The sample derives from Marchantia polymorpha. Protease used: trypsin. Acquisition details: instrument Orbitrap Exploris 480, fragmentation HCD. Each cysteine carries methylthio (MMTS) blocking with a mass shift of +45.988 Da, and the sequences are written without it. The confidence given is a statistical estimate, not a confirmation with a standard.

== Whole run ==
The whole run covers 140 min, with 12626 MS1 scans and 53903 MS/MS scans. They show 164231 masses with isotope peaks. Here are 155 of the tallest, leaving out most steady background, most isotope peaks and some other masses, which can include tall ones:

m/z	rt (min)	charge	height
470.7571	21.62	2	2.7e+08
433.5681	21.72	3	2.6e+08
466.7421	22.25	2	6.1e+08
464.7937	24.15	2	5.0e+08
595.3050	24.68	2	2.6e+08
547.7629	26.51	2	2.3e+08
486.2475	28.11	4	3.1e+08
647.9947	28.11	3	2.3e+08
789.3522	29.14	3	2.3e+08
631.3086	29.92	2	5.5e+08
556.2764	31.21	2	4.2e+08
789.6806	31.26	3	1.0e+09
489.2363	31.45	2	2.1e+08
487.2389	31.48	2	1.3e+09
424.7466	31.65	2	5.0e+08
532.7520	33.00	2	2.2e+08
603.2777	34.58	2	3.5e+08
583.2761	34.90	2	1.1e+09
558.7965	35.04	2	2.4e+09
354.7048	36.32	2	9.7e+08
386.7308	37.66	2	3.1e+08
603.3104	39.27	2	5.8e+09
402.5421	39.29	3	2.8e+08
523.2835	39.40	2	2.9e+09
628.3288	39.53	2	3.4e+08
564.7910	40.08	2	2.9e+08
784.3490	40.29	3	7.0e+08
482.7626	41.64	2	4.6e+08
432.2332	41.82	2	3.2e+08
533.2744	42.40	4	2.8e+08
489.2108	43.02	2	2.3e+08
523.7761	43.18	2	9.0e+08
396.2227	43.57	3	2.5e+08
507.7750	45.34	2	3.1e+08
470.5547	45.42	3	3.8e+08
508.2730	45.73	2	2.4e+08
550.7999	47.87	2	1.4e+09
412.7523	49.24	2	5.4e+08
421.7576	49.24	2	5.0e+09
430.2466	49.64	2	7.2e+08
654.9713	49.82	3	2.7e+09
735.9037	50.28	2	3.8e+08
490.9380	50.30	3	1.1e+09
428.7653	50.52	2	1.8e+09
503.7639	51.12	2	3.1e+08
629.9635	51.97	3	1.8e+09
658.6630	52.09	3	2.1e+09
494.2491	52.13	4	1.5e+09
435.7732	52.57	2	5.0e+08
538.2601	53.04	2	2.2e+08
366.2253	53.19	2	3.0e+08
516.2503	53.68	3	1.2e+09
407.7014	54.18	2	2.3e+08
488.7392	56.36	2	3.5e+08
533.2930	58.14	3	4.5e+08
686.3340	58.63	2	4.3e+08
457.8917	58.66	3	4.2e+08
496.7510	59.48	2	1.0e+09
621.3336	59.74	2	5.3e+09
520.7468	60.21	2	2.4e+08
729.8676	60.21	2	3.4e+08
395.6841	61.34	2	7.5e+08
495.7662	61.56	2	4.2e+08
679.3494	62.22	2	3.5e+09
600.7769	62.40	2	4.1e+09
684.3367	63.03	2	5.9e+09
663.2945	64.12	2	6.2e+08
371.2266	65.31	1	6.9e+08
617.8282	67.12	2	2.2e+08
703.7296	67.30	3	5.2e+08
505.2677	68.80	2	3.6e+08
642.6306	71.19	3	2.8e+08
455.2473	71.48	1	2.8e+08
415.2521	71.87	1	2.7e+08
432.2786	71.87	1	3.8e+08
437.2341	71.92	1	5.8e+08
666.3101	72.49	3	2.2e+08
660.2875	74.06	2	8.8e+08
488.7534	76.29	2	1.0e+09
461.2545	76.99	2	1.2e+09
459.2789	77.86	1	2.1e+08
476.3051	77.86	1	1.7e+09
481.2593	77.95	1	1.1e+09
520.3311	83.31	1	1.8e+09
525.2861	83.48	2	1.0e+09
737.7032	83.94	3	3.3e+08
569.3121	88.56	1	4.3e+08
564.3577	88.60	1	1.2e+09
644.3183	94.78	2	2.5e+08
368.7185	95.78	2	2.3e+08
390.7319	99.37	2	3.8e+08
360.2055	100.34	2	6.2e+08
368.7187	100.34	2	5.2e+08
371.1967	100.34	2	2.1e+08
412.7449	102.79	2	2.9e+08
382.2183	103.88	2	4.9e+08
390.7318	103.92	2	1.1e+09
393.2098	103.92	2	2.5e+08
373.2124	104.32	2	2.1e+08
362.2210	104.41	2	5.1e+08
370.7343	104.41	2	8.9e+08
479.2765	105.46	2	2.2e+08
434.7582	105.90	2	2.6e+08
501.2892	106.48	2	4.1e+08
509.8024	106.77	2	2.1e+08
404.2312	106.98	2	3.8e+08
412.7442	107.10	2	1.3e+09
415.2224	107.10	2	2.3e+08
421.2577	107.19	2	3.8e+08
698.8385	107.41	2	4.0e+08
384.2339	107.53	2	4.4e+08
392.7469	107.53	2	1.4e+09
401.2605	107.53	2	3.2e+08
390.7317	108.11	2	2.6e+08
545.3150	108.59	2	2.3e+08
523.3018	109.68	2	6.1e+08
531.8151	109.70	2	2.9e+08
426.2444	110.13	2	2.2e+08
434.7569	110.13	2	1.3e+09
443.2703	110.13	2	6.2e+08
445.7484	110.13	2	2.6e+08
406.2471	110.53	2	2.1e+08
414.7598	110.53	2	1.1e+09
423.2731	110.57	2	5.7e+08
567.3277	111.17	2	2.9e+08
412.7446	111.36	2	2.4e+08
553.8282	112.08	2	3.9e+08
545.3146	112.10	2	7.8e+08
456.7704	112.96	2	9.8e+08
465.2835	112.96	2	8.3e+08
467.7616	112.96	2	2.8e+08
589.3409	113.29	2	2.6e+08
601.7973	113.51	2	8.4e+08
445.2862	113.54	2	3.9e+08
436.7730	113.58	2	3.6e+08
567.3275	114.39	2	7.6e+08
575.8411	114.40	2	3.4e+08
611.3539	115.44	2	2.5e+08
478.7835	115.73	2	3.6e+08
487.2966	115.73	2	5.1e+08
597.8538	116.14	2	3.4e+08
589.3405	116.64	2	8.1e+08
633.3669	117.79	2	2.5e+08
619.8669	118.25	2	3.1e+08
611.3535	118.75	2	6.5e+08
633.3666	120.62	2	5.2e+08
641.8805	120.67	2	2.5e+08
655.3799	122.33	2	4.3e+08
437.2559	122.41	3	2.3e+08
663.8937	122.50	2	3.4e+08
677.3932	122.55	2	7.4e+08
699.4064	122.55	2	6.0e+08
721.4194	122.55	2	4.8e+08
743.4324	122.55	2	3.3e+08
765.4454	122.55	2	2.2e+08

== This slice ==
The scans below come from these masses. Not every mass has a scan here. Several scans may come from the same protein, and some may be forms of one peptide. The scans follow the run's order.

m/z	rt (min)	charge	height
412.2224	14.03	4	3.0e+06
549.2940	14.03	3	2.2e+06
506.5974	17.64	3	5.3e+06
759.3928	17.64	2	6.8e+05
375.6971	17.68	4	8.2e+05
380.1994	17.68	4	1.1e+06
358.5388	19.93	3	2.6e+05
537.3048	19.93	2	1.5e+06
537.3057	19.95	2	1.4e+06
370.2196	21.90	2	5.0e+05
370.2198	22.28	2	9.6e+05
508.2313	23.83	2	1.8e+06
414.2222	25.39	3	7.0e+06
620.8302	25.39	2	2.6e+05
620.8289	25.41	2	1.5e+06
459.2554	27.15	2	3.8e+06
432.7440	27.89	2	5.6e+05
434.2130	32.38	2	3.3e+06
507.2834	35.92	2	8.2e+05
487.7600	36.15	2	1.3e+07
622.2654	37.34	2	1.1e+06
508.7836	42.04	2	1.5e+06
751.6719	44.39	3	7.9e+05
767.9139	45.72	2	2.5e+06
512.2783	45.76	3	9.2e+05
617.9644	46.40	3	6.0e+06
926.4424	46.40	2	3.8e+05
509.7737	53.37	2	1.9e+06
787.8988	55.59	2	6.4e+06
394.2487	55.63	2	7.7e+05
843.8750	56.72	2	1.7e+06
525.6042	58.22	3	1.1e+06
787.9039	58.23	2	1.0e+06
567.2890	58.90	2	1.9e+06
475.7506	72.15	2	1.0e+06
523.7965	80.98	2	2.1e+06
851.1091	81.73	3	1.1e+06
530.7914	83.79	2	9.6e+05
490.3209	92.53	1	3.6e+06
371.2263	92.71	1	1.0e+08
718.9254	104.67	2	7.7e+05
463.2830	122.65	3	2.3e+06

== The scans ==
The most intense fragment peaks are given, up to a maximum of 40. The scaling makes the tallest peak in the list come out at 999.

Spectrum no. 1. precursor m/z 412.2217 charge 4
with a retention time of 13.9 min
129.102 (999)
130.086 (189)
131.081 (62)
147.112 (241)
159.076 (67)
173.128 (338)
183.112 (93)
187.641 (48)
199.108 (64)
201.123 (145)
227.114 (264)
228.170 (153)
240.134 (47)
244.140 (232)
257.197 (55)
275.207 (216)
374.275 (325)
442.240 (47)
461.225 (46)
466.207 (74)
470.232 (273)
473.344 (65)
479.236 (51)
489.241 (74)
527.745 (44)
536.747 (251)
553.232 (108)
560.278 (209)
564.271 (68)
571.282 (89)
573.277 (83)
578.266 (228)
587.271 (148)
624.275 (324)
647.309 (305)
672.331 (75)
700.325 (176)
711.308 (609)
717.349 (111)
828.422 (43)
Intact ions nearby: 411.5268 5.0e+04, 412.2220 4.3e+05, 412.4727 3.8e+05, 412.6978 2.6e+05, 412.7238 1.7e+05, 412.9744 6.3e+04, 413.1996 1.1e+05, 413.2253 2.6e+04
Peptide matches:
1) SRPETEKEDTVVKK, probability 0.99
Interpreted peaks:
y1-H2O	129.102
y1-NH3	130.086
y1	147.112
internal TV-CO	173.128
internal TV-H2O	183.112
y3²⁺	187.641
internal TV	201.123
b2-NH3	227.114
internal VK	228.170
b2	244.140
y2-H2O	257.197
y2	275.207
y3	374.275
a4	442.240
b4	470.232
y4	473.344
b8²⁺	479.236
b9-H2O²⁺	527.745
b9²⁺	536.747
b5	571.282
b10-H2O²⁺	578.266
b10²⁺	587.271
a6	672.331
b6	700.325
b7	828.422

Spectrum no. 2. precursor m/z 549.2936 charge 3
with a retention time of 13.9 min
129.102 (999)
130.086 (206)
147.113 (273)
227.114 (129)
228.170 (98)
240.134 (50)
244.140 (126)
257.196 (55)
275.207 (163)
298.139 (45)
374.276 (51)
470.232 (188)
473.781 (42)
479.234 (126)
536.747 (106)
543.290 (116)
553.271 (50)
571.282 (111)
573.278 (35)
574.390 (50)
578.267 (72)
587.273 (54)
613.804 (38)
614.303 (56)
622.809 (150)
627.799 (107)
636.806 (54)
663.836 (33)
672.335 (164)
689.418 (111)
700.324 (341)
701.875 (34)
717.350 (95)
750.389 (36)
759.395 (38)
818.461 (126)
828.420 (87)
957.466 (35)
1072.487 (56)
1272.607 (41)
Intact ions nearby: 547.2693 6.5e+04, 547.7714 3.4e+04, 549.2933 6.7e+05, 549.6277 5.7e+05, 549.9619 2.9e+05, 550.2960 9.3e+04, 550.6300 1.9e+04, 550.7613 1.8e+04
The same neutral mass as scan 1, in a different charge state and at about the same time. Shared peaks include that scan's b6, b7, b8²⁺, b9²⁺, b10²⁺, y1, y2 and y3.
Peptide matches:
1) SRPETEKEDTVVKK, probability 0.99
Interpreted peaks:
y1-H2O	129.102
y1-NH3	130.086
y1	147.113
b2-NH3	227.114
internal VK	228.170
b2	244.140
y2-H2O	257.196
y2	275.207
y3	374.276
b4	470.232
y8²⁺	473.781
b8²⁺	479.234
b9²⁺	536.747
prec-H2O³⁺	543.290
b5-H2O	553.271
b5	571.282
y5	574.390
b10-H2O²⁺	578.267
b10²⁺	587.273
b11-H2O²⁺	627.799
b11²⁺	636.806
y6	689.418
b6	700.324
y12²⁺	701.875
b13²⁺	750.389
y7	818.461
b7	828.420
b8	957.466
b9	1072.487
b11	1272.607

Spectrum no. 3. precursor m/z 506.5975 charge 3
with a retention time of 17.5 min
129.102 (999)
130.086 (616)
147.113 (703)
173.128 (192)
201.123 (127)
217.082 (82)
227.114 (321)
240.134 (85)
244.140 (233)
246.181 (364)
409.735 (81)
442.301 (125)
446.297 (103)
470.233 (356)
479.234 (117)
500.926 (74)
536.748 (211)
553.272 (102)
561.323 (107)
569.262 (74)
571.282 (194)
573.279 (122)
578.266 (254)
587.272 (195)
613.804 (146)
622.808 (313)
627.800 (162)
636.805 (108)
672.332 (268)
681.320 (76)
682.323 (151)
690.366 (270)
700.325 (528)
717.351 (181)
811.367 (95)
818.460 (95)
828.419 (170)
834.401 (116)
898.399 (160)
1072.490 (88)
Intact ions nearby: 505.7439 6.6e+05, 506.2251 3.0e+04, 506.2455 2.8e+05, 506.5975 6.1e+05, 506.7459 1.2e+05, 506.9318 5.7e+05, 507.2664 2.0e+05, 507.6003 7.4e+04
Relative to scan 1, this peptide measures about 128.09 Da lighter. Recurring here: that scan's b4, b5, b6, b7, b8²⁺, b9²⁺, b10²⁺ and y1. Shifted by that mass: scan 1's y3 to 246.181 (y2 here).
Peptide matches:
1) SRPETEKEDTVVK, probability 0.99
Interpreted peaks:
y1-H2O	129.102
y1-NH3	130.086
y1	147.113
y3²⁺	173.128
internal TV	201.123
internal DT	217.082
b2-NH3	227.114
b2	244.140
y2	246.181
y7²⁺	409.735
y4	446.297
b4	470.233
b8²⁺	479.234
prec-NH3³⁺	500.926
b9²⁺	536.748
b5-H2O	553.272
y5	561.323
b5	571.282
b10-H2O²⁺	578.266
b10²⁺	587.272
b11-H2O²⁺	627.800
b11²⁺	636.805
a6	672.332
y6	690.366
b6	700.325
y7	818.460
b7	828.419
b9	1072.490

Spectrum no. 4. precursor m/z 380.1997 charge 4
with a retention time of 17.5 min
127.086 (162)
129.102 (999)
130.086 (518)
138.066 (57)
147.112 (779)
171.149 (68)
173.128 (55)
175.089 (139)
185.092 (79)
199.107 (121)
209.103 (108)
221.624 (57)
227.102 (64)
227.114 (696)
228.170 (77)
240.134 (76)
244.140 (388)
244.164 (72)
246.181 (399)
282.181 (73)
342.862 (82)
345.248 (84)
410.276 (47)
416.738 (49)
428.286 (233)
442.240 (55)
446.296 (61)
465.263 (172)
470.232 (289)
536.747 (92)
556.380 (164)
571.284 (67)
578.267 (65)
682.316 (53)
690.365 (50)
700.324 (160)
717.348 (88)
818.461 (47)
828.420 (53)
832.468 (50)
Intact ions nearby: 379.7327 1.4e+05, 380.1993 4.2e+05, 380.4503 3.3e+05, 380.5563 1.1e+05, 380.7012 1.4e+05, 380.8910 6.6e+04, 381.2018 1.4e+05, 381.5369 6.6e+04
Same neutral mass as scan 3, in a different charge state and at about the same time. Recurring here: that scan's b7, b9²⁺, y1, y2, y3²⁺, y4, y6 and y7.
Peptide matches:
1) SRPETEKEDTVVK, probability 0.99
Interpreted peaks:
y1-H2O	129.102
y1-NH3	130.086
y1	147.112
y3²⁺	173.128
internal PE-CO	199.107
internal PE	227.102
b2-NH3	227.114
y2-H2O	228.170
b2	244.140
y2	246.181
y3	345.248
y4-H2O	428.286
a4	442.240
y4	446.296
b4	470.232
b9²⁺	536.747
b5	571.284
b10-H2O²⁺	578.267
b6-H2O	682.316
y6	690.365
b6	700.324
y7	818.461
b7	828.420

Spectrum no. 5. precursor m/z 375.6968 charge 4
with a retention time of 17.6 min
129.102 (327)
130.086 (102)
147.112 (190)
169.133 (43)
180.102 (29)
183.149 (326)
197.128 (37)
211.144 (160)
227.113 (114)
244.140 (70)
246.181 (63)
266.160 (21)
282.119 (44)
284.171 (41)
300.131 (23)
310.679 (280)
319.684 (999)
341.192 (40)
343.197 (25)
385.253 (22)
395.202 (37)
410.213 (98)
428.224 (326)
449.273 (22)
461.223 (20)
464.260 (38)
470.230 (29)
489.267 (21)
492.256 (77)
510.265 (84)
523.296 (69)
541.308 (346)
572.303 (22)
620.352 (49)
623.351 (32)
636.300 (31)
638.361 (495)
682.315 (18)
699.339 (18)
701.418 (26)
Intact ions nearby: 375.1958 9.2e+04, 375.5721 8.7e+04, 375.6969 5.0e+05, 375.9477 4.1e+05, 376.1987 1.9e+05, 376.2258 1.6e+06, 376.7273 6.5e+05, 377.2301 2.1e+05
Peptide matches:
1) SRPET(-18.01)EKEDTVVK, probability 0.15
2) SRPE(-18.01)TEKEDTVVK, probability 0.05
3) SRPETE(-18.01)KEDTVVK, probability 0.05
4) SRPETEKEDT(-18.01)VVK, probability 0.05
The doubt is over which residue is modified.
Interpreted peaks (first sequence):
y1-H2O	129.102
y1-NH3	130.086
y1	147.112
b2-NH3	227.113
b2	244.140
y2	246.181
b3	341.192
b8-H2O²⁺	461.223
b4	470.230
b6	682.315

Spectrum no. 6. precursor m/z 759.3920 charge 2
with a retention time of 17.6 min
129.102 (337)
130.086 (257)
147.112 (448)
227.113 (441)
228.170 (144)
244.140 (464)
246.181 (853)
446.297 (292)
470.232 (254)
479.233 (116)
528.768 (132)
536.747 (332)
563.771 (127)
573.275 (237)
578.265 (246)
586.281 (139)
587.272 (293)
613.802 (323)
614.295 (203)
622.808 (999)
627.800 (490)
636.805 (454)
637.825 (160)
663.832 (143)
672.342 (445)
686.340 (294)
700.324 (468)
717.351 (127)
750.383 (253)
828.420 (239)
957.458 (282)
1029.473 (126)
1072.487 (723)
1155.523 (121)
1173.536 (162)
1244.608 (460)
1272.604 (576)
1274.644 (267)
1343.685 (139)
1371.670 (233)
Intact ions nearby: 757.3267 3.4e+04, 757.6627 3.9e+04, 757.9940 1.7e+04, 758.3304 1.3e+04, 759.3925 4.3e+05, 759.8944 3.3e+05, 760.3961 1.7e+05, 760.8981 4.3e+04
Same neutral mass as scan 4, in a different charge state and at about the same time. The peaks in common include scan 4's b2, b4, b6, b7, b9²⁺, y1, y2 and y4.
Peptide matches:
1) SRPETEKEDTVVK, probability 0.99
Interpreted peaks:
y1-H2O	129.102
y1-NH3	130.086
y1	147.112
b2-NH3	227.113
y2-H2O	228.170
b2	244.140
y2	246.181
y4	446.297
b4	470.232
b8²⁺	479.233
b9²⁺	536.747
b10-H2O²⁺	578.265
b10²⁺	587.272
b11-H2O²⁺	627.800
b11²⁺	636.805
y11²⁺	637.825
b12²⁺	686.340
b6	700.324
prec-H2O²⁺	750.383
b7	828.420
b8	957.458
b9	1072.487
b10-H2O	1155.523
b10	1173.536
a11	1244.608
b11	1272.604
y11	1274.644
a12	1343.685
b12	1371.670

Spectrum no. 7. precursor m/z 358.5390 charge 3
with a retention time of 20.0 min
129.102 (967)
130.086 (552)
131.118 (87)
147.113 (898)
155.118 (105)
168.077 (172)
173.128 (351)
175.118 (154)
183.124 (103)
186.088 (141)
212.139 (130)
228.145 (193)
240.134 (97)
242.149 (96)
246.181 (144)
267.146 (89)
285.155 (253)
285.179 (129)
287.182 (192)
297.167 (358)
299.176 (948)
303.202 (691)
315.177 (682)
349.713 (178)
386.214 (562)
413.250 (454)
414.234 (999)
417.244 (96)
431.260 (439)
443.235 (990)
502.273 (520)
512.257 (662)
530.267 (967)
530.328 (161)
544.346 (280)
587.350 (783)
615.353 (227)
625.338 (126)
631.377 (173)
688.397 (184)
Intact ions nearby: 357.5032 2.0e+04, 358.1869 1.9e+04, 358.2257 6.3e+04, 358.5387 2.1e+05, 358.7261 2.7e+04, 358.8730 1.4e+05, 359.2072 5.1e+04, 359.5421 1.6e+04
Peptide matches:
1) RASAGSLQGVK, probability 0.99
Interpreted peaks:
y1-H2O	129.102
y1-NH3	130.086
y1	147.113
internal QG	186.088
b2	228.145
internal LQ	242.149
y2	246.181
internal QGV	285.155
a3	287.182
b3-H2O	297.167
y3	303.202
b3	315.177
b4	386.214
y4-H2O	413.250
y4-NH3	414.234
y4	431.260
b5	443.235
a6	502.273
b6-H2O	512.257
b6	530.267
y5	544.346
b7-H2O	625.338
y6	631.377
y7	688.397

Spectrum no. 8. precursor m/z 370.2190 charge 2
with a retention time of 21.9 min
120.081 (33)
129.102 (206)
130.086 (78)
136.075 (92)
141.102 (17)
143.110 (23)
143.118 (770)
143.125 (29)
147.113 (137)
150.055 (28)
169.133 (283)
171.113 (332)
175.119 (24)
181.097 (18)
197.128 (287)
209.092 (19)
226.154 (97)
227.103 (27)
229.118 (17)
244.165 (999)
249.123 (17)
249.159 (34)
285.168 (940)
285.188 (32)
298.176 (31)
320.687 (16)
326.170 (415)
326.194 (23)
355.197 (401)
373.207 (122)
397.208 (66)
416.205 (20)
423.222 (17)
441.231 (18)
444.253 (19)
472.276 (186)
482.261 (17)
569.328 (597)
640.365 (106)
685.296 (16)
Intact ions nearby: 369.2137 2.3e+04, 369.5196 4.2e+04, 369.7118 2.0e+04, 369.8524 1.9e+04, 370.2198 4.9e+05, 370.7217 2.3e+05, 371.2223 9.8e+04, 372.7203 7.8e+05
Peptide matches:
1) VAPVEPK, probability 0.98
Interpreted peaks:
y1-H2O	129.102
y1-NH3	130.086
a2	143.118
y1	147.113
internal PV-CO	169.133
b2	171.113
internal PV	197.128
internal EP-H2O	209.092
y2-H2O	226.154
internal EP	227.103
internal VE	229.118
y2	244.165
y5²⁺	285.168
y6²⁺	320.687
internal PVE	326.170
y3-H2O	355.197
y3	373.207
internal APVE	397.208
internal PVEP	423.222
y4	472.276
y5	569.328
y6	640.365

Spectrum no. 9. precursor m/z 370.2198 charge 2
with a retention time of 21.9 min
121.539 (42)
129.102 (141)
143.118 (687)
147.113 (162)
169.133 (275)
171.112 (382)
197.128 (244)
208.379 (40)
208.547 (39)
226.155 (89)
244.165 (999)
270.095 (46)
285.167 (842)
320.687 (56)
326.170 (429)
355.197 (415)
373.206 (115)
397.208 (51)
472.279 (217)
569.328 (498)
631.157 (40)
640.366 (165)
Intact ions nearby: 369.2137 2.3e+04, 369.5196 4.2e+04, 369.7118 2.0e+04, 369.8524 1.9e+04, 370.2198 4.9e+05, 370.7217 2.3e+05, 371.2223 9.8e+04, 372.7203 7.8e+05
Same precursor as scan 8 and at about the same time. Shared peaks include scan 8's y1, y2, y3, y4, y5, y5²⁺, y6 and y6²⁺.
Peptide matches:
1) VAPVEPK, probability 0.99
Interpreted peaks:
y1-H2O	129.102
a2	143.118
y1	147.113
internal PV-CO	169.133
b2	171.112
internal PV	197.128
y2-H2O	226.155
y2	244.165
y5²⁺	285.167
y6²⁺	320.687
internal PVE	326.170
y3-H2O	355.197
y3	373.206
internal APVE	397.208
y4	472.279
y5	569.328
y6	640.366

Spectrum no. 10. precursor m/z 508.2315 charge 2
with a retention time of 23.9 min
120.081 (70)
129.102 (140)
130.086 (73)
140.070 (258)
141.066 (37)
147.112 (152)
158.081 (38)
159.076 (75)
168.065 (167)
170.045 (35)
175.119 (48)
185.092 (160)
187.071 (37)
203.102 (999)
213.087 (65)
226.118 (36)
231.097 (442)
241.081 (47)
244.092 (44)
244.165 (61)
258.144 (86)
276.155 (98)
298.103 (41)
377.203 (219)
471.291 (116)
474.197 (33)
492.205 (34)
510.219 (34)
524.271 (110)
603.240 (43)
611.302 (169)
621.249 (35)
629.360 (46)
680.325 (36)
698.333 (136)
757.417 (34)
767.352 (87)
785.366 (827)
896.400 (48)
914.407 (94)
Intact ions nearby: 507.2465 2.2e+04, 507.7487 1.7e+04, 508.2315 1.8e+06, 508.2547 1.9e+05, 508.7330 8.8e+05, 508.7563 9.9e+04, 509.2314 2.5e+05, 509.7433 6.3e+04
Peptide matches:
1) TESSSFTEK, probability 0.99
Interpreted peaks:
immonium F	120.081
y1-H2O	129.102
y1-NH3	130.086
y1	147.112
a2	203.102
b2-H2O	213.087
b2	231.097
y2-H2O	258.144
y2	276.155
y3	377.203
y4	524.271
y5	611.302
b6-H2O	621.249
y6-H2O	680.325
y6	698.333
y7-H2O	767.352
y7	785.366
y8-H2O	896.400
y8	914.407

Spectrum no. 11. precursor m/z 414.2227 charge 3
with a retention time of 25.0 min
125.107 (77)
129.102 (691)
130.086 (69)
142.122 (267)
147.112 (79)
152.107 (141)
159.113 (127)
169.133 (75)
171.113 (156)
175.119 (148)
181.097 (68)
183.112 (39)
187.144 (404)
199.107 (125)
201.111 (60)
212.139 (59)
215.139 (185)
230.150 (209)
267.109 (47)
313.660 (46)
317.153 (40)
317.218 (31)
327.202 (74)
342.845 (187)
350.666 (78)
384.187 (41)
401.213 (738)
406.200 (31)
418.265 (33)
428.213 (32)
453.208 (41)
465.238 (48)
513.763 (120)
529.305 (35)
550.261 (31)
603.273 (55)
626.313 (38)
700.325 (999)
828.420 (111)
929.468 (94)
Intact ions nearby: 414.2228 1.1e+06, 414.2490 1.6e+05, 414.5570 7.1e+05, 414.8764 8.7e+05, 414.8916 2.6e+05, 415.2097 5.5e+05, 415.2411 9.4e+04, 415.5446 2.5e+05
Peptide matches:
1) LTPTKPSDPER, probability 0.99
Interpreted peaks:
internal TP-CO	171.113
y1	175.119
internal TP-H2O	181.097
a2	187.144
internal TP	199.107
y3²⁺	201.111
internal TK-H2O	212.139
b2	215.139
internal TK	230.150
internal PTK	327.202
y9³⁺	342.845
y6²⁺	350.666
y3-NH3	384.187
y3	401.213
y7-NH3²⁺	406.200
internal KPSD	428.213
y8²⁺	465.238
y9²⁺	513.763
y5	603.273
internal PTKPSD	626.313
y6	700.325
y7	828.420
y8	929.468
Probably co-isolated: SVHEPM(+15.99)QTGLK, charge 3, m/z 414.88; its peaks: y1 147.112, y3 317.218, y4 418.265, b4 453.208, b5 550.261

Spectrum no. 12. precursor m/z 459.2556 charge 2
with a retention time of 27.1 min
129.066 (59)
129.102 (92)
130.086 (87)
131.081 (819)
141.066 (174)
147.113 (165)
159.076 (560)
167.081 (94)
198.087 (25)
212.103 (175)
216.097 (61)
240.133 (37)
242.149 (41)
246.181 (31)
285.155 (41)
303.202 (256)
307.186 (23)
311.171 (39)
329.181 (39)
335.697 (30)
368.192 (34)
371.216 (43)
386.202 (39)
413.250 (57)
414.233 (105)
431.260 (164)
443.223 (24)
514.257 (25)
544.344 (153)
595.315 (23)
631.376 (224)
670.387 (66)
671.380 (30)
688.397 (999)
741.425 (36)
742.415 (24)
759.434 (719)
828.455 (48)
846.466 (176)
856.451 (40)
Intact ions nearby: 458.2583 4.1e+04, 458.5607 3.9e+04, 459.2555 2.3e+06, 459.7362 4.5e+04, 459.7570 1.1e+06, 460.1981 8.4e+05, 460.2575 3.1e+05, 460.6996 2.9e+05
Against scan 7, the neutral mass is about 156.10 Da lighter. Recurring here: that scan's y1, y2, y3, y4, y5, y6 and y7. Shifted by that mass: that scan's b3 to 159.076 (b2 here).
Peptide matches:
1) ASAGSLQGVK, probability 0.99
Interpreted peaks:
internal AG	129.066
y1-H2O	129.102
y1-NH3	130.086
a2	131.081
b2-H2O	141.066
y1	147.113
b2	159.076
internal SAG-H2O	198.087
b3-H2O	212.103
internal SAG	216.097
internal LQ	242.149
y2	246.181
internal QGV	285.155
y3	303.202
y6-H2O²⁺	307.186
internal SLQ-H2O	311.171
internal SLQ	329.181
y7-H2O²⁺	335.697
y8-H2O²⁺	371.216
internal GSLQ	386.202
y4-H2O	413.250
y4-NH3	414.233
y4	431.260
y5	544.344
y6	631.376
y7-H2O	670.387
y7	688.397
y8-H2O	741.425
y8-NH3	742.415
y8	759.434
y9-H2O	828.455
y9	846.466

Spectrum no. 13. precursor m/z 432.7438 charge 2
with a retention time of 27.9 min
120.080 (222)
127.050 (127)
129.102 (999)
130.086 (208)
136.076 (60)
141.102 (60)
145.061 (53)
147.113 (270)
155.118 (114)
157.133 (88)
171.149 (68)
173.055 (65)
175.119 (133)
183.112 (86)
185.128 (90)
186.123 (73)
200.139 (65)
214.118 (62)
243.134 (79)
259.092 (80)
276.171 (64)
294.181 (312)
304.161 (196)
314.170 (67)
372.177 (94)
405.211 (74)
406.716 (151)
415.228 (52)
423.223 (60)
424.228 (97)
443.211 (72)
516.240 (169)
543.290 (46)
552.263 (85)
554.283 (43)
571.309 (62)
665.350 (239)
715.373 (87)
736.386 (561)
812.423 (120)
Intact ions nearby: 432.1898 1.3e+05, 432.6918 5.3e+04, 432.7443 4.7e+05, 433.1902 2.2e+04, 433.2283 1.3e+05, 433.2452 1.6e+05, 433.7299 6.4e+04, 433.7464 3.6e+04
Peptide matches:
1) KALEEFK, probability 0.99
Interpreted peaks:
immonium F	120.080
y1-H2O	129.102
y1-NH3	130.086
y1	147.113
internal AL-CO	157.133
b2-NH3	183.112
internal AL	185.128
b2	200.139
internal LE	243.134
internal EE	259.092
y2-H2O	276.171
y2	294.181
internal ALE	314.170
internal LEE	372.177
y3-H2O	405.211
y3	423.223
prec-NH3²⁺	424.228
internal ALEE	443.211
y4	552.263
b5-NH3	554.283
b5	571.309
y5	665.350
y6	736.386

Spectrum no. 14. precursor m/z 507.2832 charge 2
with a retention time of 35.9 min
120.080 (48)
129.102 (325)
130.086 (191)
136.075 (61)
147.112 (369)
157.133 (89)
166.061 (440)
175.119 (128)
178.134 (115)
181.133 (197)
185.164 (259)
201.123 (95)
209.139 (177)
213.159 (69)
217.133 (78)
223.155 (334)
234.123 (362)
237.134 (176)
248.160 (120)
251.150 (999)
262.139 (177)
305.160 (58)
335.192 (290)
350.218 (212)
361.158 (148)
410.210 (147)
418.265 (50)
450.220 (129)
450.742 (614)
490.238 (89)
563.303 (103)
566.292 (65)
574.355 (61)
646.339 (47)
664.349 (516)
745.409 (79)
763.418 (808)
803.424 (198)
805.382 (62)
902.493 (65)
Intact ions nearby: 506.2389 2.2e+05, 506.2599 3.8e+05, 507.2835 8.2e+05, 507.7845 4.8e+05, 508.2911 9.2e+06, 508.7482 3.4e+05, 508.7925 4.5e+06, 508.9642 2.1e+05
Peptide matches:
1) LHVTLDSTK, probability 0.99
Interpreted peaks:
y1-H2O	129.102
y1-NH3	130.086
y1	147.112
internal VT	201.123
internal HV-CO	209.139
b4-H2O²⁺	217.133
a2	223.155
internal HV	237.134
y2	248.160
b2	251.150
y3	335.192
b3	350.218
y4	450.220
y8²⁺	450.742
y5	563.303
y6-H2O	646.339
y6	664.349
y7-H2O	745.409
y7	763.418

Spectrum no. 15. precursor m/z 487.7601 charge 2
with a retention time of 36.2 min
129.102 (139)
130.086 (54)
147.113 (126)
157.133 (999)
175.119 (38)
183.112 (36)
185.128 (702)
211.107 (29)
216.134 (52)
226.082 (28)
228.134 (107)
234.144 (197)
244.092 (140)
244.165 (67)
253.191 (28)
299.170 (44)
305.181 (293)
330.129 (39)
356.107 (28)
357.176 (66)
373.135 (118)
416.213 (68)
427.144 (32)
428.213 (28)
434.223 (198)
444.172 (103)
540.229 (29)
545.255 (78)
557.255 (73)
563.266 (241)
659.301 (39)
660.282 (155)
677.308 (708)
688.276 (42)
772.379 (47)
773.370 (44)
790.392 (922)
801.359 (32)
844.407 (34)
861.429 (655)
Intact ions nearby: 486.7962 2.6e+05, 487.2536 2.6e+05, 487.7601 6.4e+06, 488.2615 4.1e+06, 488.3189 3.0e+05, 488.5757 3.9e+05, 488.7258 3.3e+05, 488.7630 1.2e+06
Peptide matches:
1) LALNEEASK, probability 0.99
Interpreted peaks:
y1-H2O	129.102
y1-NH3	130.086
y1	147.113
a2	157.133
b2	185.128
y2-H2O	216.134
internal NE-H2O	226.082
internal LN	228.134
y2	234.144
internal NE	244.092
internal ALN	299.170
y3	305.181
internal EEA	330.129
internal LNE	357.176
internal NEE	373.135
y4-H2O	416.213
internal ALNE	428.213
y4	434.223
internal NEEA	444.172
y5-H2O	545.255
y5	563.266
y6-H2O	659.301
y6-NH3	660.282
y6	677.308
y7-H2O	772.379
y7-NH3	773.370
y7	790.392
y8-NH3	844.407
y8	861.429

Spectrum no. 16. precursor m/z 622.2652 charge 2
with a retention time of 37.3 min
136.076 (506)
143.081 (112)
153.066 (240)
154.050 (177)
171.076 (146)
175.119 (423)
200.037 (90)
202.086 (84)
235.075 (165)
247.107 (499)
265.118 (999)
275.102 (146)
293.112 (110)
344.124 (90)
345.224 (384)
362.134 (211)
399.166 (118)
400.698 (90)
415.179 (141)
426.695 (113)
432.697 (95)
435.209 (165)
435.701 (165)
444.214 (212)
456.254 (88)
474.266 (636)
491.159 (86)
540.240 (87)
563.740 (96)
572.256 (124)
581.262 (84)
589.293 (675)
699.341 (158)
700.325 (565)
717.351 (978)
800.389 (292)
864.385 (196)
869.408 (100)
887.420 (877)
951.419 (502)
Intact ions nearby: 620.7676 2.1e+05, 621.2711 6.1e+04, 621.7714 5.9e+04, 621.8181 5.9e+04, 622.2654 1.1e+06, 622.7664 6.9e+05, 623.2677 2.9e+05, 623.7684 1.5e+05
Peptide matches:
1) EYSM(+15.99)QDEGLR, probability 0.99
Interpreted peaks:
immonium Y	136.076
y1	175.119
internal SM(+15.99)	235.075
a2	265.118
b2-H2O	275.102
b2	293.112
y3	345.224
b3-H2O	362.134
y7-CH4SO²⁺	400.698
internal DEGL	415.179
y7²⁺	432.697
y4-H2O	456.254
y4	474.266
y5	589.293
y6-H2O	699.341
y6-NH3	700.325
y6	717.351
y7-CH4SO	800.389
y7	864.385
y8-CH4SO	887.420
y8	951.419

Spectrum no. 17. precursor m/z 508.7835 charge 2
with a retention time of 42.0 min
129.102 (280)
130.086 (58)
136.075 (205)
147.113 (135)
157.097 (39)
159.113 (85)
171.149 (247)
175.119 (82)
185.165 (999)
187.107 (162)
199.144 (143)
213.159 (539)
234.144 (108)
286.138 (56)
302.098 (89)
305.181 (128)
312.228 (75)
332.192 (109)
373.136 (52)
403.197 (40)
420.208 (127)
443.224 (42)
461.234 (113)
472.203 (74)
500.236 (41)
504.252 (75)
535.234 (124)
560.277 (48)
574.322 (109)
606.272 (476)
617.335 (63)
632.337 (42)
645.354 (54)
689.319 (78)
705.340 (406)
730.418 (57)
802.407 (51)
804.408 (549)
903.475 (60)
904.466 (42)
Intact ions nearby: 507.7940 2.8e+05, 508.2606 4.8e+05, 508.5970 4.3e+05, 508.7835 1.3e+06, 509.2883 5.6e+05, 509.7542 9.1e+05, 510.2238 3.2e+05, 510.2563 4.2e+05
Peptide matches:
1) LVVVADDASK, probability 0.99
Interpreted peaks:
y1-H2O	129.102
y1-NH3	130.086
y1	147.113
internal VV-CO	171.149
a2	185.165
internal VV	199.144
b2	213.159
y2	234.144
internal VAD	286.138
internal ADD	302.098
y3	305.181
b3	312.228
internal ADDA	373.136
y4	420.208
y5	535.234
y6	606.272
y7	705.340
y8	804.408
y9	903.475
Probably co-isolated: LKETYNEALEGGAK, charge 3, m/z 508.26; its peaks: y4 332.192, y5 461.234, y6 574.322, y7 645.354

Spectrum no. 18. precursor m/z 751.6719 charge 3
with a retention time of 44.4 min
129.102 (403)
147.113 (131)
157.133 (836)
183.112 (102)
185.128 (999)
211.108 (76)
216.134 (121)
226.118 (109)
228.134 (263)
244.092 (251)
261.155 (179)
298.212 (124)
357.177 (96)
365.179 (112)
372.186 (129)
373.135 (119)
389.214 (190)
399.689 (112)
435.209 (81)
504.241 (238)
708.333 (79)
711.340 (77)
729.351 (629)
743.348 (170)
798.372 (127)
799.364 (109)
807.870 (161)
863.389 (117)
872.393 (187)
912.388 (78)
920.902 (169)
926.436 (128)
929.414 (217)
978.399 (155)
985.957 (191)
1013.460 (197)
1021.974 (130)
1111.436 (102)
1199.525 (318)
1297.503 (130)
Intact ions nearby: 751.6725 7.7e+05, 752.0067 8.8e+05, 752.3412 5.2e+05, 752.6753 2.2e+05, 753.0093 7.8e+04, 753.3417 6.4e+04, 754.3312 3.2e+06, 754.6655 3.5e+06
Peptide matches:
1) LALNEEASKGESGAS(+79.97)PQDQNK, probability 0.99
Interpreted peaks:
y1-H2O	129.102
y1	147.113
a2	157.133
b2	185.128
internal SK	216.134
internal PQ	226.118
internal LN	228.134
internal NE	244.092
y2	261.155
b3	298.212
internal LNE	357.177
y6²⁺	365.179
y3-NH3	372.186
internal NEE	373.135
y3	389.214
y7-H3PO4²⁺	399.689
y8-H3PO4²⁺	435.209
y4	504.241
y6-H2O	711.340
y6	729.351
y15-H3PO4²⁺	743.348
y7-H3PO4	798.372
y16-H3PO4²⁺	807.870
y17-H3PO4²⁺	872.393
y9-H3PO4	926.436
y18-H3PO4²⁺	929.414
y18²⁺	978.399
y19-H3PO4²⁺	985.957
y10-H3PO4	1013.460
y10	1111.436
y12-H3PO4	1199.525
y12	1297.503

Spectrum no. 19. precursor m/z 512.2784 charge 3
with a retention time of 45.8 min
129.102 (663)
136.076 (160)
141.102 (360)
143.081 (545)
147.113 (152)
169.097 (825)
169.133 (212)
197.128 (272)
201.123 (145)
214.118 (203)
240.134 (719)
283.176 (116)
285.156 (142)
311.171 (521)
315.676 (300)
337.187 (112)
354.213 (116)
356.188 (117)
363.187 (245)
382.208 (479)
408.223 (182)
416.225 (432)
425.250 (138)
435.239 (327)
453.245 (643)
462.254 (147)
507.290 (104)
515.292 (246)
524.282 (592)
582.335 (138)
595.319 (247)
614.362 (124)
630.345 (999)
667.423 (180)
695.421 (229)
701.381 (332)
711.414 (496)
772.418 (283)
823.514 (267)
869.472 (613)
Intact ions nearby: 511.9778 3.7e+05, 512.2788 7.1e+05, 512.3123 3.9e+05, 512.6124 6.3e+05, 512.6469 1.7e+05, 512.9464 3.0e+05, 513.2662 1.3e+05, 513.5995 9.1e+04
Peptide matches:
1) AAAPAAAAAPAAPAVSEK, probability 0.99
Interpreted peaks:
y1-H2O	129.102
internal AP-CO	141.102
b2	143.081
y1	147.113
internal AP	169.097
b3	214.118
internal AAP	240.134
a4	283.176
internal AAAA	285.156
b4	311.171
y6²⁺	315.676
internal PAAP	337.187
a5	354.213
y3	363.187
b5	382.208
internal PAAPA	408.223
a6	425.250
y9²⁺	435.239
b6	453.245
y4	462.254
internal PAAPAV	507.290
b7	524.282
b8	595.319
y6	630.345
y7	701.381
y8	772.418
y9	869.472

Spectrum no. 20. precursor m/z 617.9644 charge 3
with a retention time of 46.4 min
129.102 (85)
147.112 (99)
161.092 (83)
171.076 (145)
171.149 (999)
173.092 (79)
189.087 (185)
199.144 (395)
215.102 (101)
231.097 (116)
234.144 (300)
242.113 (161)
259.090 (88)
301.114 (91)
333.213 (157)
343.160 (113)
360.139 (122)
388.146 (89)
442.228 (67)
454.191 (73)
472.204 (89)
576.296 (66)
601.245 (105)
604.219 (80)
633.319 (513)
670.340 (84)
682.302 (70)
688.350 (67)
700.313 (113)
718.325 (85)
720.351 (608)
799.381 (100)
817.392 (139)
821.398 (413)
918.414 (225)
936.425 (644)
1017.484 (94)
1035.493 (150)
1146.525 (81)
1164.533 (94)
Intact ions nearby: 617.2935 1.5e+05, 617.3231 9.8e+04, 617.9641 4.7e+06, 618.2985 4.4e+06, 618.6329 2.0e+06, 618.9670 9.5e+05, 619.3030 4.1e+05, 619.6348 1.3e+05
Peptide matches:
1) VVSTATEEVDTSGNEVSK, probability 0.99
Interpreted peaks:
y1-H2O	129.102
y1	147.112
internal ST-CO	161.092
internal ST-H2O	171.076
a2	171.149
internal TA	173.092
internal ST	189.087
b2	199.144
internal VD	215.102
internal TE	231.097
y2	234.144
internal EE	259.090
internal GNE	301.114
y3	333.213
internal NEV	343.160
internal TEE	360.139
internal SGNE	388.146
y5	576.296
y6	633.319
b7-H2O	670.340
b7	688.350
y7	720.351
b8-H2O	799.381
b8	817.392
y8	821.398
y9-H2O	918.414
y9	936.425
y10-H2O	1017.484
y10	1035.493
y11-H2O	1146.525
y11	1164.533

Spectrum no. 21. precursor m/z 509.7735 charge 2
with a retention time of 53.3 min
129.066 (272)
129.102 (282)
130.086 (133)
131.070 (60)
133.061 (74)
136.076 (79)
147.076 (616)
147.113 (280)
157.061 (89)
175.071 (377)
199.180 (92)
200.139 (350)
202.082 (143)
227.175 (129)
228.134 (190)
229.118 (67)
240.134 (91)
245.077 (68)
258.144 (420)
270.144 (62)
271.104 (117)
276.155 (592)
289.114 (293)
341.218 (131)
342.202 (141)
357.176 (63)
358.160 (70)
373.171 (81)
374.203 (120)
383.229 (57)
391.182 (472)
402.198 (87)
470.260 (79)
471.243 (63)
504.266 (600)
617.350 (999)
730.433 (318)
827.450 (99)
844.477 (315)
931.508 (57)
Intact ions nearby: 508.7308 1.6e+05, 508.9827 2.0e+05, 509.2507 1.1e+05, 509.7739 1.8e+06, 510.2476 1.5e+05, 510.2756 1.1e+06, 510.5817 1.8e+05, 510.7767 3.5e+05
Peptide matches:
1) SSNILLDEK, probability 0.99
Interpreted peaks:
y1-H2O	129.102
y1-NH3	130.086
a2	147.076
y1	147.113
b2-H2O	157.061
b2	175.071
internal IL-CO	199.180
internal NI-CO	200.139
internal SN	202.082
internal IL	227.175
internal NI	228.134
internal LD	229.118
internal DE	245.077
y2-H2O	258.144
b3-H2O	271.104
y2	276.155
b3	289.114
internal NIL	341.218
internal LLD	342.202
internal LDE	358.160
y3-H2O	373.171
a4	374.203
y3	391.182
b4	402.198
internal LLDE	471.243
y4	504.266
y5	617.350
y6	730.433
y7-NH3	827.450
y7	844.477
y8	931.508

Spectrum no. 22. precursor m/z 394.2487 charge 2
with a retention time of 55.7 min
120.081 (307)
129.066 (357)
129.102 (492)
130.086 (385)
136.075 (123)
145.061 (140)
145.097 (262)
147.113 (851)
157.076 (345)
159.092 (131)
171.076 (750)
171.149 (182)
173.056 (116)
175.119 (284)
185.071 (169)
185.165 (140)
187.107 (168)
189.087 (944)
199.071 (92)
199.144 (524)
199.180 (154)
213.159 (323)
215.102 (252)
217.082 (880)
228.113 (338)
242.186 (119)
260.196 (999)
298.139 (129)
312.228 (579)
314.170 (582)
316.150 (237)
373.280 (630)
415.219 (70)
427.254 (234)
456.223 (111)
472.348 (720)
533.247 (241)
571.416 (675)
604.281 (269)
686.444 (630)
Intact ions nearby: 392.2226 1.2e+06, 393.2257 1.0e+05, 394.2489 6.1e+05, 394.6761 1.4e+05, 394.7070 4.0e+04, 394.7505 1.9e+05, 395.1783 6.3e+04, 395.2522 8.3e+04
Peptide matches:
1) TDVVLLK, probability 0.99
Interpreted peaks:
y1-H2O	129.102
y1-NH3	130.086
y1	147.113
internal VV-CO	171.149
internal VL-CO	185.165
internal DV-CO	187.107
a2	189.087
b2-H2O	199.071
internal VV	199.144
internal VL	213.159
internal DV	215.102
b2	217.082
y2-H2O	242.186
y2	260.196
b3-H2O	298.139
internal VVL	312.228
internal DVV	314.170
b3	316.150
y3	373.280
b4	415.219
internal DVVL	427.254
y4	472.348
y5	571.416
y6	686.444

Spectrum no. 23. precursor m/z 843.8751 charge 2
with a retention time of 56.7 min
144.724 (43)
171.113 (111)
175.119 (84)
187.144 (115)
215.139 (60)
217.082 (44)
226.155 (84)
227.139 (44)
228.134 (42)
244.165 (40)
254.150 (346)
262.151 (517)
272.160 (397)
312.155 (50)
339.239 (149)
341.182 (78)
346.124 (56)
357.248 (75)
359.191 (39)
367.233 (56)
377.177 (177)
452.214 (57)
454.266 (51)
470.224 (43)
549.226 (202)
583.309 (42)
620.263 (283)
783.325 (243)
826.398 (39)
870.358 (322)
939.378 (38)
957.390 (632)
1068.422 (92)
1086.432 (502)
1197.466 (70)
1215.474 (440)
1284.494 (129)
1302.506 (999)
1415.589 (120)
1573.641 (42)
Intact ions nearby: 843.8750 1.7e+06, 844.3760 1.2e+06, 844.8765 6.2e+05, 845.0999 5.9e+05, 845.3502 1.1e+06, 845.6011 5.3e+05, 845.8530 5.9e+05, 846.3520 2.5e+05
Peptide matches:
1) LGTLSEESSYAGDDSR, probability 0.99
Interpreted peaks:
b2	171.113
y1	175.119
internal TL-CO	187.144
internal TL	215.139
internal SE	217.082
a3	244.165
b3-H2O	254.150
y2	262.151
b3	272.160
internal SEE	346.124
internal GTLS	359.191
b4-H2O	367.233
y3	377.177
b5-H2O	454.266
y5	549.226
b6-H2O	583.309
y6	620.263
y7	783.325
y8	870.358
y9-H2O	939.378
y9	957.390
y10-H2O	1068.422
y10	1086.432
y11-H2O	1197.466
y11	1215.474
y12-H2O	1284.494
y12	1302.506
y13	1415.589

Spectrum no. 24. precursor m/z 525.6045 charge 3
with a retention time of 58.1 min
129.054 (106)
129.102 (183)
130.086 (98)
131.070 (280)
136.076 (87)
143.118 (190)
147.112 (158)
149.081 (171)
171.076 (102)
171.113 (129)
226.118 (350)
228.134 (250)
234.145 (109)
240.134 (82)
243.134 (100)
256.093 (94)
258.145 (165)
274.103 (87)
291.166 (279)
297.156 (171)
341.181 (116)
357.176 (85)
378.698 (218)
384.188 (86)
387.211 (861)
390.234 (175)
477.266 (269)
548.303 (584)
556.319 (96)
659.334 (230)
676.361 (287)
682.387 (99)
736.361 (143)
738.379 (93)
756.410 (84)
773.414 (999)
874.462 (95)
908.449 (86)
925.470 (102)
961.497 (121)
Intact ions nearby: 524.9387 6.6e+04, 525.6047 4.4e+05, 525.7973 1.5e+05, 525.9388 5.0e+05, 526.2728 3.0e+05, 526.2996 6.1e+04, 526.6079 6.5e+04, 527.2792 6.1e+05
Peptide matches:
1) GGLESGLSTPQASVGSK, probability 0.99
Interpreted peaks:
y1-H2O	129.102
y1-NH3	130.086
internal GL-CO	143.118
y1	147.112
internal GL	171.113
internal PQ	226.118
b3	228.134
y2	234.145
internal SGL-H2O	240.134
internal LE	243.134
internal ESG-H2O	256.093
internal SGL	258.145
internal ESG	274.103
y3	291.166
internal PQA	297.156
b4	357.176
y8-NH3²⁺	378.698
internal PQAS	384.188
y8²⁺	387.211
y4	390.234
y5	477.266
y6	548.303
y7-NH3	659.334
y7	676.361
y8	773.414
y9	874.462
y10	961.497

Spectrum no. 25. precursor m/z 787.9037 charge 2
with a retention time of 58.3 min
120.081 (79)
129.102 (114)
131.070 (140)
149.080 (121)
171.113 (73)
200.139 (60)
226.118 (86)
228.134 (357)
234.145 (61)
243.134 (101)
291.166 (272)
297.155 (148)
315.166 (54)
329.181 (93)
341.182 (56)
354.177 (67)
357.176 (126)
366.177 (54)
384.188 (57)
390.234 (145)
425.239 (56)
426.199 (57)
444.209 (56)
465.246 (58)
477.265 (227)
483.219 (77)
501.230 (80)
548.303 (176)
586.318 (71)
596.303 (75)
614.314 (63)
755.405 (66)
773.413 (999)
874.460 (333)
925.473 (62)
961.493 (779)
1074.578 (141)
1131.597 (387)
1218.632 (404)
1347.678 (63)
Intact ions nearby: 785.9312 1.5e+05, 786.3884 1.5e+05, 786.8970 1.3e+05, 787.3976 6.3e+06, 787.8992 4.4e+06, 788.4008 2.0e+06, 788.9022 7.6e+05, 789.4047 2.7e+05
The same neutral mass as scan 24, at another charge and at about the same time. The peaks in common include that scan's y2, y3, y4, y5, y6, y8, y9 and y10.
Peptide matches:
1) GGLESGLSTPQASVGSK, probability 0.99
Interpreted peaks:
y1-H2O	129.102
internal GL	171.113
a3	200.139
internal PQ	226.118
b3	228.134
y2	234.145
internal LE	243.134
y3	291.166
internal PQA	297.155
internal ASVG	315.166
a4	329.181
b4	357.176
internal PQAS	384.188
y4	390.234
b5-H2O	426.199
b5	444.209
y5	477.265
b6-H2O	483.219
b6	501.230
y6	548.303
a7	586.318
b7-H2O	596.303
b7	614.314
y8-H2O	755.405
y8	773.413
y9	874.460
y10	961.493
y11	1074.578
y12	1131.597
y13	1218.632
y14	1347.678

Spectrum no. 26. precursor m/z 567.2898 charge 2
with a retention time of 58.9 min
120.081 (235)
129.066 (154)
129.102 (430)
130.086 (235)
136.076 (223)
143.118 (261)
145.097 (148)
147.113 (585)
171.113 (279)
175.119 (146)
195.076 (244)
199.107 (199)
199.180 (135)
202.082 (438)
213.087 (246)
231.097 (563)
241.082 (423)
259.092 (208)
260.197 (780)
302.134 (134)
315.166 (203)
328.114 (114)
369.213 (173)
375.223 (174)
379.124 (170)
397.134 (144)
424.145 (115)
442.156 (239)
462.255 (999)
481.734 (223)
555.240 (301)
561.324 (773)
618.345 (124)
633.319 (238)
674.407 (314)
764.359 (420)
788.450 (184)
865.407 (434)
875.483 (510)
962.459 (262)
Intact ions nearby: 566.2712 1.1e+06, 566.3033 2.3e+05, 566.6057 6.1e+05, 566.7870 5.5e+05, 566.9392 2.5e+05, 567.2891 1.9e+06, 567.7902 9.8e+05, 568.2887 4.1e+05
Peptide matches:
1) EESNLVSDLK, probability 0.90
Interpreted peaks:
y1-H2O	129.102
y1-NH3	130.086
y1	147.113
internal SN	202.082
a2	231.097
b2-H2O	241.082
b2	259.092
y2	260.197
internal VSD	302.134
internal SNL	315.166
b3-H2O	328.114
y3	375.223
b4-H2O	442.156
y4	462.255
b5-H2O	555.240
y5	561.324
y6	674.407
y7	788.450
y8	875.483

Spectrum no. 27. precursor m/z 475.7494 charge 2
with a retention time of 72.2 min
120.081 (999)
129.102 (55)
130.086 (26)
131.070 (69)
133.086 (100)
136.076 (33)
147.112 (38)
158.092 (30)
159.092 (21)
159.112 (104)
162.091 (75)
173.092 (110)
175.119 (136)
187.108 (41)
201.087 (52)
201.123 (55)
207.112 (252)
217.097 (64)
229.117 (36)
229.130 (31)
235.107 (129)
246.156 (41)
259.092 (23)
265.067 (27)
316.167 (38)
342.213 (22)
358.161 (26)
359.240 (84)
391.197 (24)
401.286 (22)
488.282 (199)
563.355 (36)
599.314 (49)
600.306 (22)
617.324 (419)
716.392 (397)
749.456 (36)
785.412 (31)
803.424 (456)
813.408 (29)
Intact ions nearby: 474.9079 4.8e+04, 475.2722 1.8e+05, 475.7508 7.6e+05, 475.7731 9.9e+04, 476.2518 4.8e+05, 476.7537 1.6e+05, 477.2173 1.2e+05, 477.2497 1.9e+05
Peptide matches:
1) FSVEELAR, probability 0.99
Interpreted peaks:
immonium F	120.081
y1-NH3	158.092
internal SV-CO	159.112
y1	175.119
internal SV	187.108
internal VE-CO	201.123
a2	207.112
b2-H2O	217.097
internal VE	229.117
y2-NH3	229.130
b2	235.107
y2	246.156
internal EE	259.092
b3-H2O	316.167
y3-NH3	342.213
internal VEE	358.161
y3	359.240
y4	488.282
y5-H2O	599.314
y5	617.324
y6	716.392
y7-H2O	785.412
y7	803.424

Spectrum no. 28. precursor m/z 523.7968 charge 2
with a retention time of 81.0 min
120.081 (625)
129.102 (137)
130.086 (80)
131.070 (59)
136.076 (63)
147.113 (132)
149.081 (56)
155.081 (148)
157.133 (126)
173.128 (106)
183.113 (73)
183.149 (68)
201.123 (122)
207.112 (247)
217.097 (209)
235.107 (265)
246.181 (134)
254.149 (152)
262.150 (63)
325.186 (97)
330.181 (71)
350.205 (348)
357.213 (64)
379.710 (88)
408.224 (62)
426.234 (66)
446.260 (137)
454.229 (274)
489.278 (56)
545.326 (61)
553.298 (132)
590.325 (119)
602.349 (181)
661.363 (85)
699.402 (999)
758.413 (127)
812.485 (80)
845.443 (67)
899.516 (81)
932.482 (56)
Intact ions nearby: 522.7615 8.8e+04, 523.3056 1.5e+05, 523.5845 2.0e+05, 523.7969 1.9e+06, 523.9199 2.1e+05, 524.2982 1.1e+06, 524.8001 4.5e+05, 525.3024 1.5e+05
Peptide matches:
1) FSLPGVAEVK, probability 0.99
Interpreted peaks:
immonium F	120.081
y1-H2O	129.102
y1-NH3	130.086
y1	147.113
internal PG	155.081
internal SL-CO	173.128
internal SL-H2O	183.113
internal SL	201.123
a2	207.112
b2-H2O	217.097
b2	235.107
y2	246.181
internal PGV	254.149
internal PGVA	325.186
b3-H2O	330.181
y7²⁺	350.205
y3-H2O	357.213
y4	446.260
internal PGVAE	454.229
y5	545.326
internal PGVAEV	553.298
y6	602.349
y7	699.402
y8	812.485
y9	899.516

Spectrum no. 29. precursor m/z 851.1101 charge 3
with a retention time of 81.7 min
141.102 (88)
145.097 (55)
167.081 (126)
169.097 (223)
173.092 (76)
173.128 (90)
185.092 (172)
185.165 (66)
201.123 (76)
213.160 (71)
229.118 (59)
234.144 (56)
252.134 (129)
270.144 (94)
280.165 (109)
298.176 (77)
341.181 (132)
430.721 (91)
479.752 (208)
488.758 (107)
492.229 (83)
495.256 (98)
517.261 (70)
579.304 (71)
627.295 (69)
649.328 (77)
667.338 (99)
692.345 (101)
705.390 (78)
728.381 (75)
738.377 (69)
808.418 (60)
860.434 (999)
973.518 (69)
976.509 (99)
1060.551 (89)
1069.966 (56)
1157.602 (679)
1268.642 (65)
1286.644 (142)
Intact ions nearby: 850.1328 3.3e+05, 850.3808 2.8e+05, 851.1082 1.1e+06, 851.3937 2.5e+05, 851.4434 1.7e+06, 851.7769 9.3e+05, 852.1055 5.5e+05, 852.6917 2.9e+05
Peptide matches:
1) ATPAPASAPISTTVEPSIPATVEESK, probability 0.90
Interpreted peaks:
internal PA-CO	141.102
a2	145.097
internal PS-H2O	167.081
internal PA	169.097
b2	173.092
internal IS-CO	173.128
internal PS	185.092
internal IS	201.123
internal VE	229.118
y2	234.144
b3-H2O	252.134
b3	270.144
internal PIS-H2O	280.165
internal PIS	298.176
b4	341.181
y8²⁺	430.721
y4	492.229
internal PAPASA	495.256
y11²⁺	579.304
internal PATVEE	627.295
b8-H2O	649.328
b8	667.338
y6	692.345
y8	860.434
y9	973.518
y10	1060.551
y11	1157.602
y12-H2O	1268.642
y12	1286.644

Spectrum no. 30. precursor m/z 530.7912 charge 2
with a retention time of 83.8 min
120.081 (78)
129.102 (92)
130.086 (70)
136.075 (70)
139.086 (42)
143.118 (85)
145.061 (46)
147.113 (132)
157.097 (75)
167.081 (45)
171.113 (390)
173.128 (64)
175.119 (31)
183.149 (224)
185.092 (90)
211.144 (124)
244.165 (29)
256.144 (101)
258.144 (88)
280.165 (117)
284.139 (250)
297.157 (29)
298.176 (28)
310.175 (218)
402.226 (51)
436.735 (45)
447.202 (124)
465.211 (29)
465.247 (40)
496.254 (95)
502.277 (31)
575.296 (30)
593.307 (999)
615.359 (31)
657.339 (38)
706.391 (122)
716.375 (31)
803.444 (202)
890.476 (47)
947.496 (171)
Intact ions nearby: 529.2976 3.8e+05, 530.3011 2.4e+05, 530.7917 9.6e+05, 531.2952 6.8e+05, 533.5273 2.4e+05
Peptide matches:
1) LGSPLPWYK, probability 0.99
Interpreted peaks:
y1-H2O	129.102
y1-NH3	130.086
immonium Y	136.075
a2	143.118
internal GS	145.061
y1	147.113
internal SP-CO	157.097
internal SP-H2O	167.081
b2	171.113
internal PL-CO	183.149
internal SP	185.092
internal PL	211.144
internal PW-CO	256.144
b3	258.144
internal SPL-H2O	280.165
internal PW	284.139
y4²⁺	297.157
internal SPL	298.176
y2	310.175
y6²⁺	402.226
y7-H2O²⁺	436.735
internal PWY	447.202
y8-H2O²⁺	465.247
y3	496.254
y4-H2O	575.296
y4	593.307
internal PLPWY	657.339
y5	706.391
y6	803.444
y7	890.476
y8	947.496

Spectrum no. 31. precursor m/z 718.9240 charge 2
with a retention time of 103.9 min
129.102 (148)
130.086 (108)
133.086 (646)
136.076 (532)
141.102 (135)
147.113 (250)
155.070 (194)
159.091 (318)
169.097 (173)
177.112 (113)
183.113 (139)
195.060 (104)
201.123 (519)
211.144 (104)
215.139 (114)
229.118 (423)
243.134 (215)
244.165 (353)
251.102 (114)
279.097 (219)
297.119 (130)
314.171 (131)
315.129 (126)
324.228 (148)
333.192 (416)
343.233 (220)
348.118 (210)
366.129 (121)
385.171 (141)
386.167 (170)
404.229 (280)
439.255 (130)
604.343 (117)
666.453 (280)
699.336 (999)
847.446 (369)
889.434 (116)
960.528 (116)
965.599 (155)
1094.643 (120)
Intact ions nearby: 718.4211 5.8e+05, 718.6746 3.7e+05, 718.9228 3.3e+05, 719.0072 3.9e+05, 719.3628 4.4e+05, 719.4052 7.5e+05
Peptide matches:
1) EVIEALDPLIVPK at M+1, probability 0.98
Interpreted peaks:
y1-H2O	129.102
y1-NH3	130.086
y1	147.113
a2	201.123
b2	229.118
y2	244.165
internal IEA	314.171
internal PLI	324.228
y3	343.233
internal LDPL	439.255
y6	666.453
y9	965.599
y10	1094.643

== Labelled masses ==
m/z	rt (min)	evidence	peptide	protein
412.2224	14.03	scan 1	SRPETEKEDTVVKK	DUF4005 domain-containing protein (A0A176W4N4)
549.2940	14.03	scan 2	SRPETEKEDTVVKK	DUF4005 domain-containing protein (A0A176W4N4)
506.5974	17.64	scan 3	SRPETEKEDTVVK	DUF4005 domain-containing protein (A0A176W4N4)
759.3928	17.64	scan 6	SRPETEKEDTVVK	DUF4005 domain-containing protein (A0A176W4N4)
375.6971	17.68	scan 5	SRPET(-18.01)EKEDTVVK (only a guess)	DUF4005 domain-containing protein (A0A176W4N4), if the peptide is right
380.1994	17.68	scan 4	SRPETEKEDTVVK	DUF4005 domain-containing protein (A0A176W4N4)
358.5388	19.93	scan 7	RASAGSLQGVK	non-specific serine/threonine protein kinase (A0AAF6B169)
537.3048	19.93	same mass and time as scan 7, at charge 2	RASAGSLQGVK	non-specific serine/threonine protein kinase (A0AAF6B169)
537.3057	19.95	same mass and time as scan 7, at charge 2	RASAGSLQGVK	non-specific serine/threonine protein kinase (A0AAF6B169)
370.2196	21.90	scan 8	VAPVEPK	CRAL-TRIO domain-containing protein (A0A176WGG7)
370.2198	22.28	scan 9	VAPVEPK	CRAL-TRIO domain-containing protein (A0A176WGG7)
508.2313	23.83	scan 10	TESSSFTEK	non-specific serine/threonine protein kinase (A0AAF6B169)
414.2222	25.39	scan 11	LTPTKPSDPER	DUF4005 domain-containing protein (A0A176W4N4)
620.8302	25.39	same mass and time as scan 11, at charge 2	LTPTKPSDPER	DUF4005 domain-containing protein (A0A176W4N4)
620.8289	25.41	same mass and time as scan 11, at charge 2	LTPTKPSDPER	DUF4005 domain-containing protein (A0A176W4N4)
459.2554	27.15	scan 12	ASAGSLQGVK	non-specific serine/threonine protein kinase (A0AAF6B169)
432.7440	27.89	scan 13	KALEEFK	CRAL-TRIO domain-containing protein (A0A176WGG7)
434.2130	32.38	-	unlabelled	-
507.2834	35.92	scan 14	LHVTLDSTK	non-specific serine/threonine protein kinase (A0AAF6B169)
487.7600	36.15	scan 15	LALNEEASK	DUF4005 domain-containing protein (A0A176W4N4)
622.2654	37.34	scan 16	EYSM(+15.99)QDEGLR	MLO
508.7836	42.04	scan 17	LVVVADDASK	CRAL-TRIO domain-containing protein (A0A176WGG7)
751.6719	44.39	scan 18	LALNEEASKGESGAS(+79.97)PQDQNK	DUF4005 domain-containing protein (A0A176W4N4)
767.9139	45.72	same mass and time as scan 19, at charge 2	AAAPAAAAAPAAPAVSEK	CRAL-TRIO domain-containing protein (A0A176WGG7)
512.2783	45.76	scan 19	AAAPAAAAAPAAPAVSEK	CRAL-TRIO domain-containing protein (A0A176WGG7)
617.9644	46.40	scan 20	VVSTATEEVDTSGNEVSK	DUF4005 domain-containing protein (A0A176W4N4)
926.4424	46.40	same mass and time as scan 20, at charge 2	VVSTATEEVDTSGNEVSK	DUF4005 domain-containing protein (A0A176W4N4)
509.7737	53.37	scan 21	SSNILLDEK	non-specific serine/threonine protein kinase (A0AAF6ALN3)
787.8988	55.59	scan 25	GGLESGLSTPQASVGSK	DUF4005 domain-containing protein (A0A176W4N4)
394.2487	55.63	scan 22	TDVVLLK	CRAL-TRIO domain-containing protein (A0A176WGG7)
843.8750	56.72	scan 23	LGTLSEESSYAGDDSR	MLO
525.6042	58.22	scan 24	GGLESGLSTPQASVGSK	DUF4005 domain-containing protein (A0A176W4N4)
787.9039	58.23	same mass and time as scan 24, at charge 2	GGLESGLSTPQASVGSK	DUF4005 domain-containing protein (A0A176W4N4)
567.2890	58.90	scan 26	EESNLVSDLK	CRAL-TRIO domain-containing protein (A0A176WGG7)
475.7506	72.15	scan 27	FSVEELAR	non-specific serine/threonine protein kinase (A0AAF6B169)
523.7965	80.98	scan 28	FSLPGVAEVK	DUF4005 domain-containing protein (A0A176W4N4)
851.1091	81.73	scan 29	ATPAPASAPISTTVEPSIPATVEESK	CRAL-TRIO domain-containing protein (A0A176WGG7)
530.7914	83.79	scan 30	LGSPLPWYK	non-specific serine/threonine protein kinase (A0AAF6B169)
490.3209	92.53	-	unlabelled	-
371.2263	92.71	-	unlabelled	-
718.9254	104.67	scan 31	EVIEALDPLIVPK at M+1	non-specific serine/threonine protein kinase (A0AAF6B169)
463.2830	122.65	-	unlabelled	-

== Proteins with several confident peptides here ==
- Scans 1, 2, 3, 4, 6, 11, 15, 18, 20, 24, 25 and 28: 8 peptides of DUF4005 domain-containing protein (AXG93_1062s1190, A0A176W4N4). These scans cover residues 59-97, 309-319, 558-574, 620-633 and 635-644 of its 901 residues. Scan 5 may belong here too.
- Scans 7, 10, 12, 14, 27, 30 and 31: 7 peptides of non-specific serine/threonine protein kinase (Mp_3g15720, A0AAF6B169). These scans cover residues 488-495, 529-539, 598-606, 772-784, 793-801 and 814-822 of its 853 residues.
- Scans 8, 9, 13, 17, 19, 22, 26 and 29: 7 peptides of CRAL-TRIO domain-containing protein (AXG93_725s1210, A0A176WGG7). These scans cover residues 39-74, 107-116, 121-127, 227-233, 254-271 and 406-412 of its 742 residues.
- Scans 16 and 23: 2 peptides of MLO-like protein (MLO, A0AAF6BDU1). These scans cover residues 475-490 and 529-538 of its 632 residues.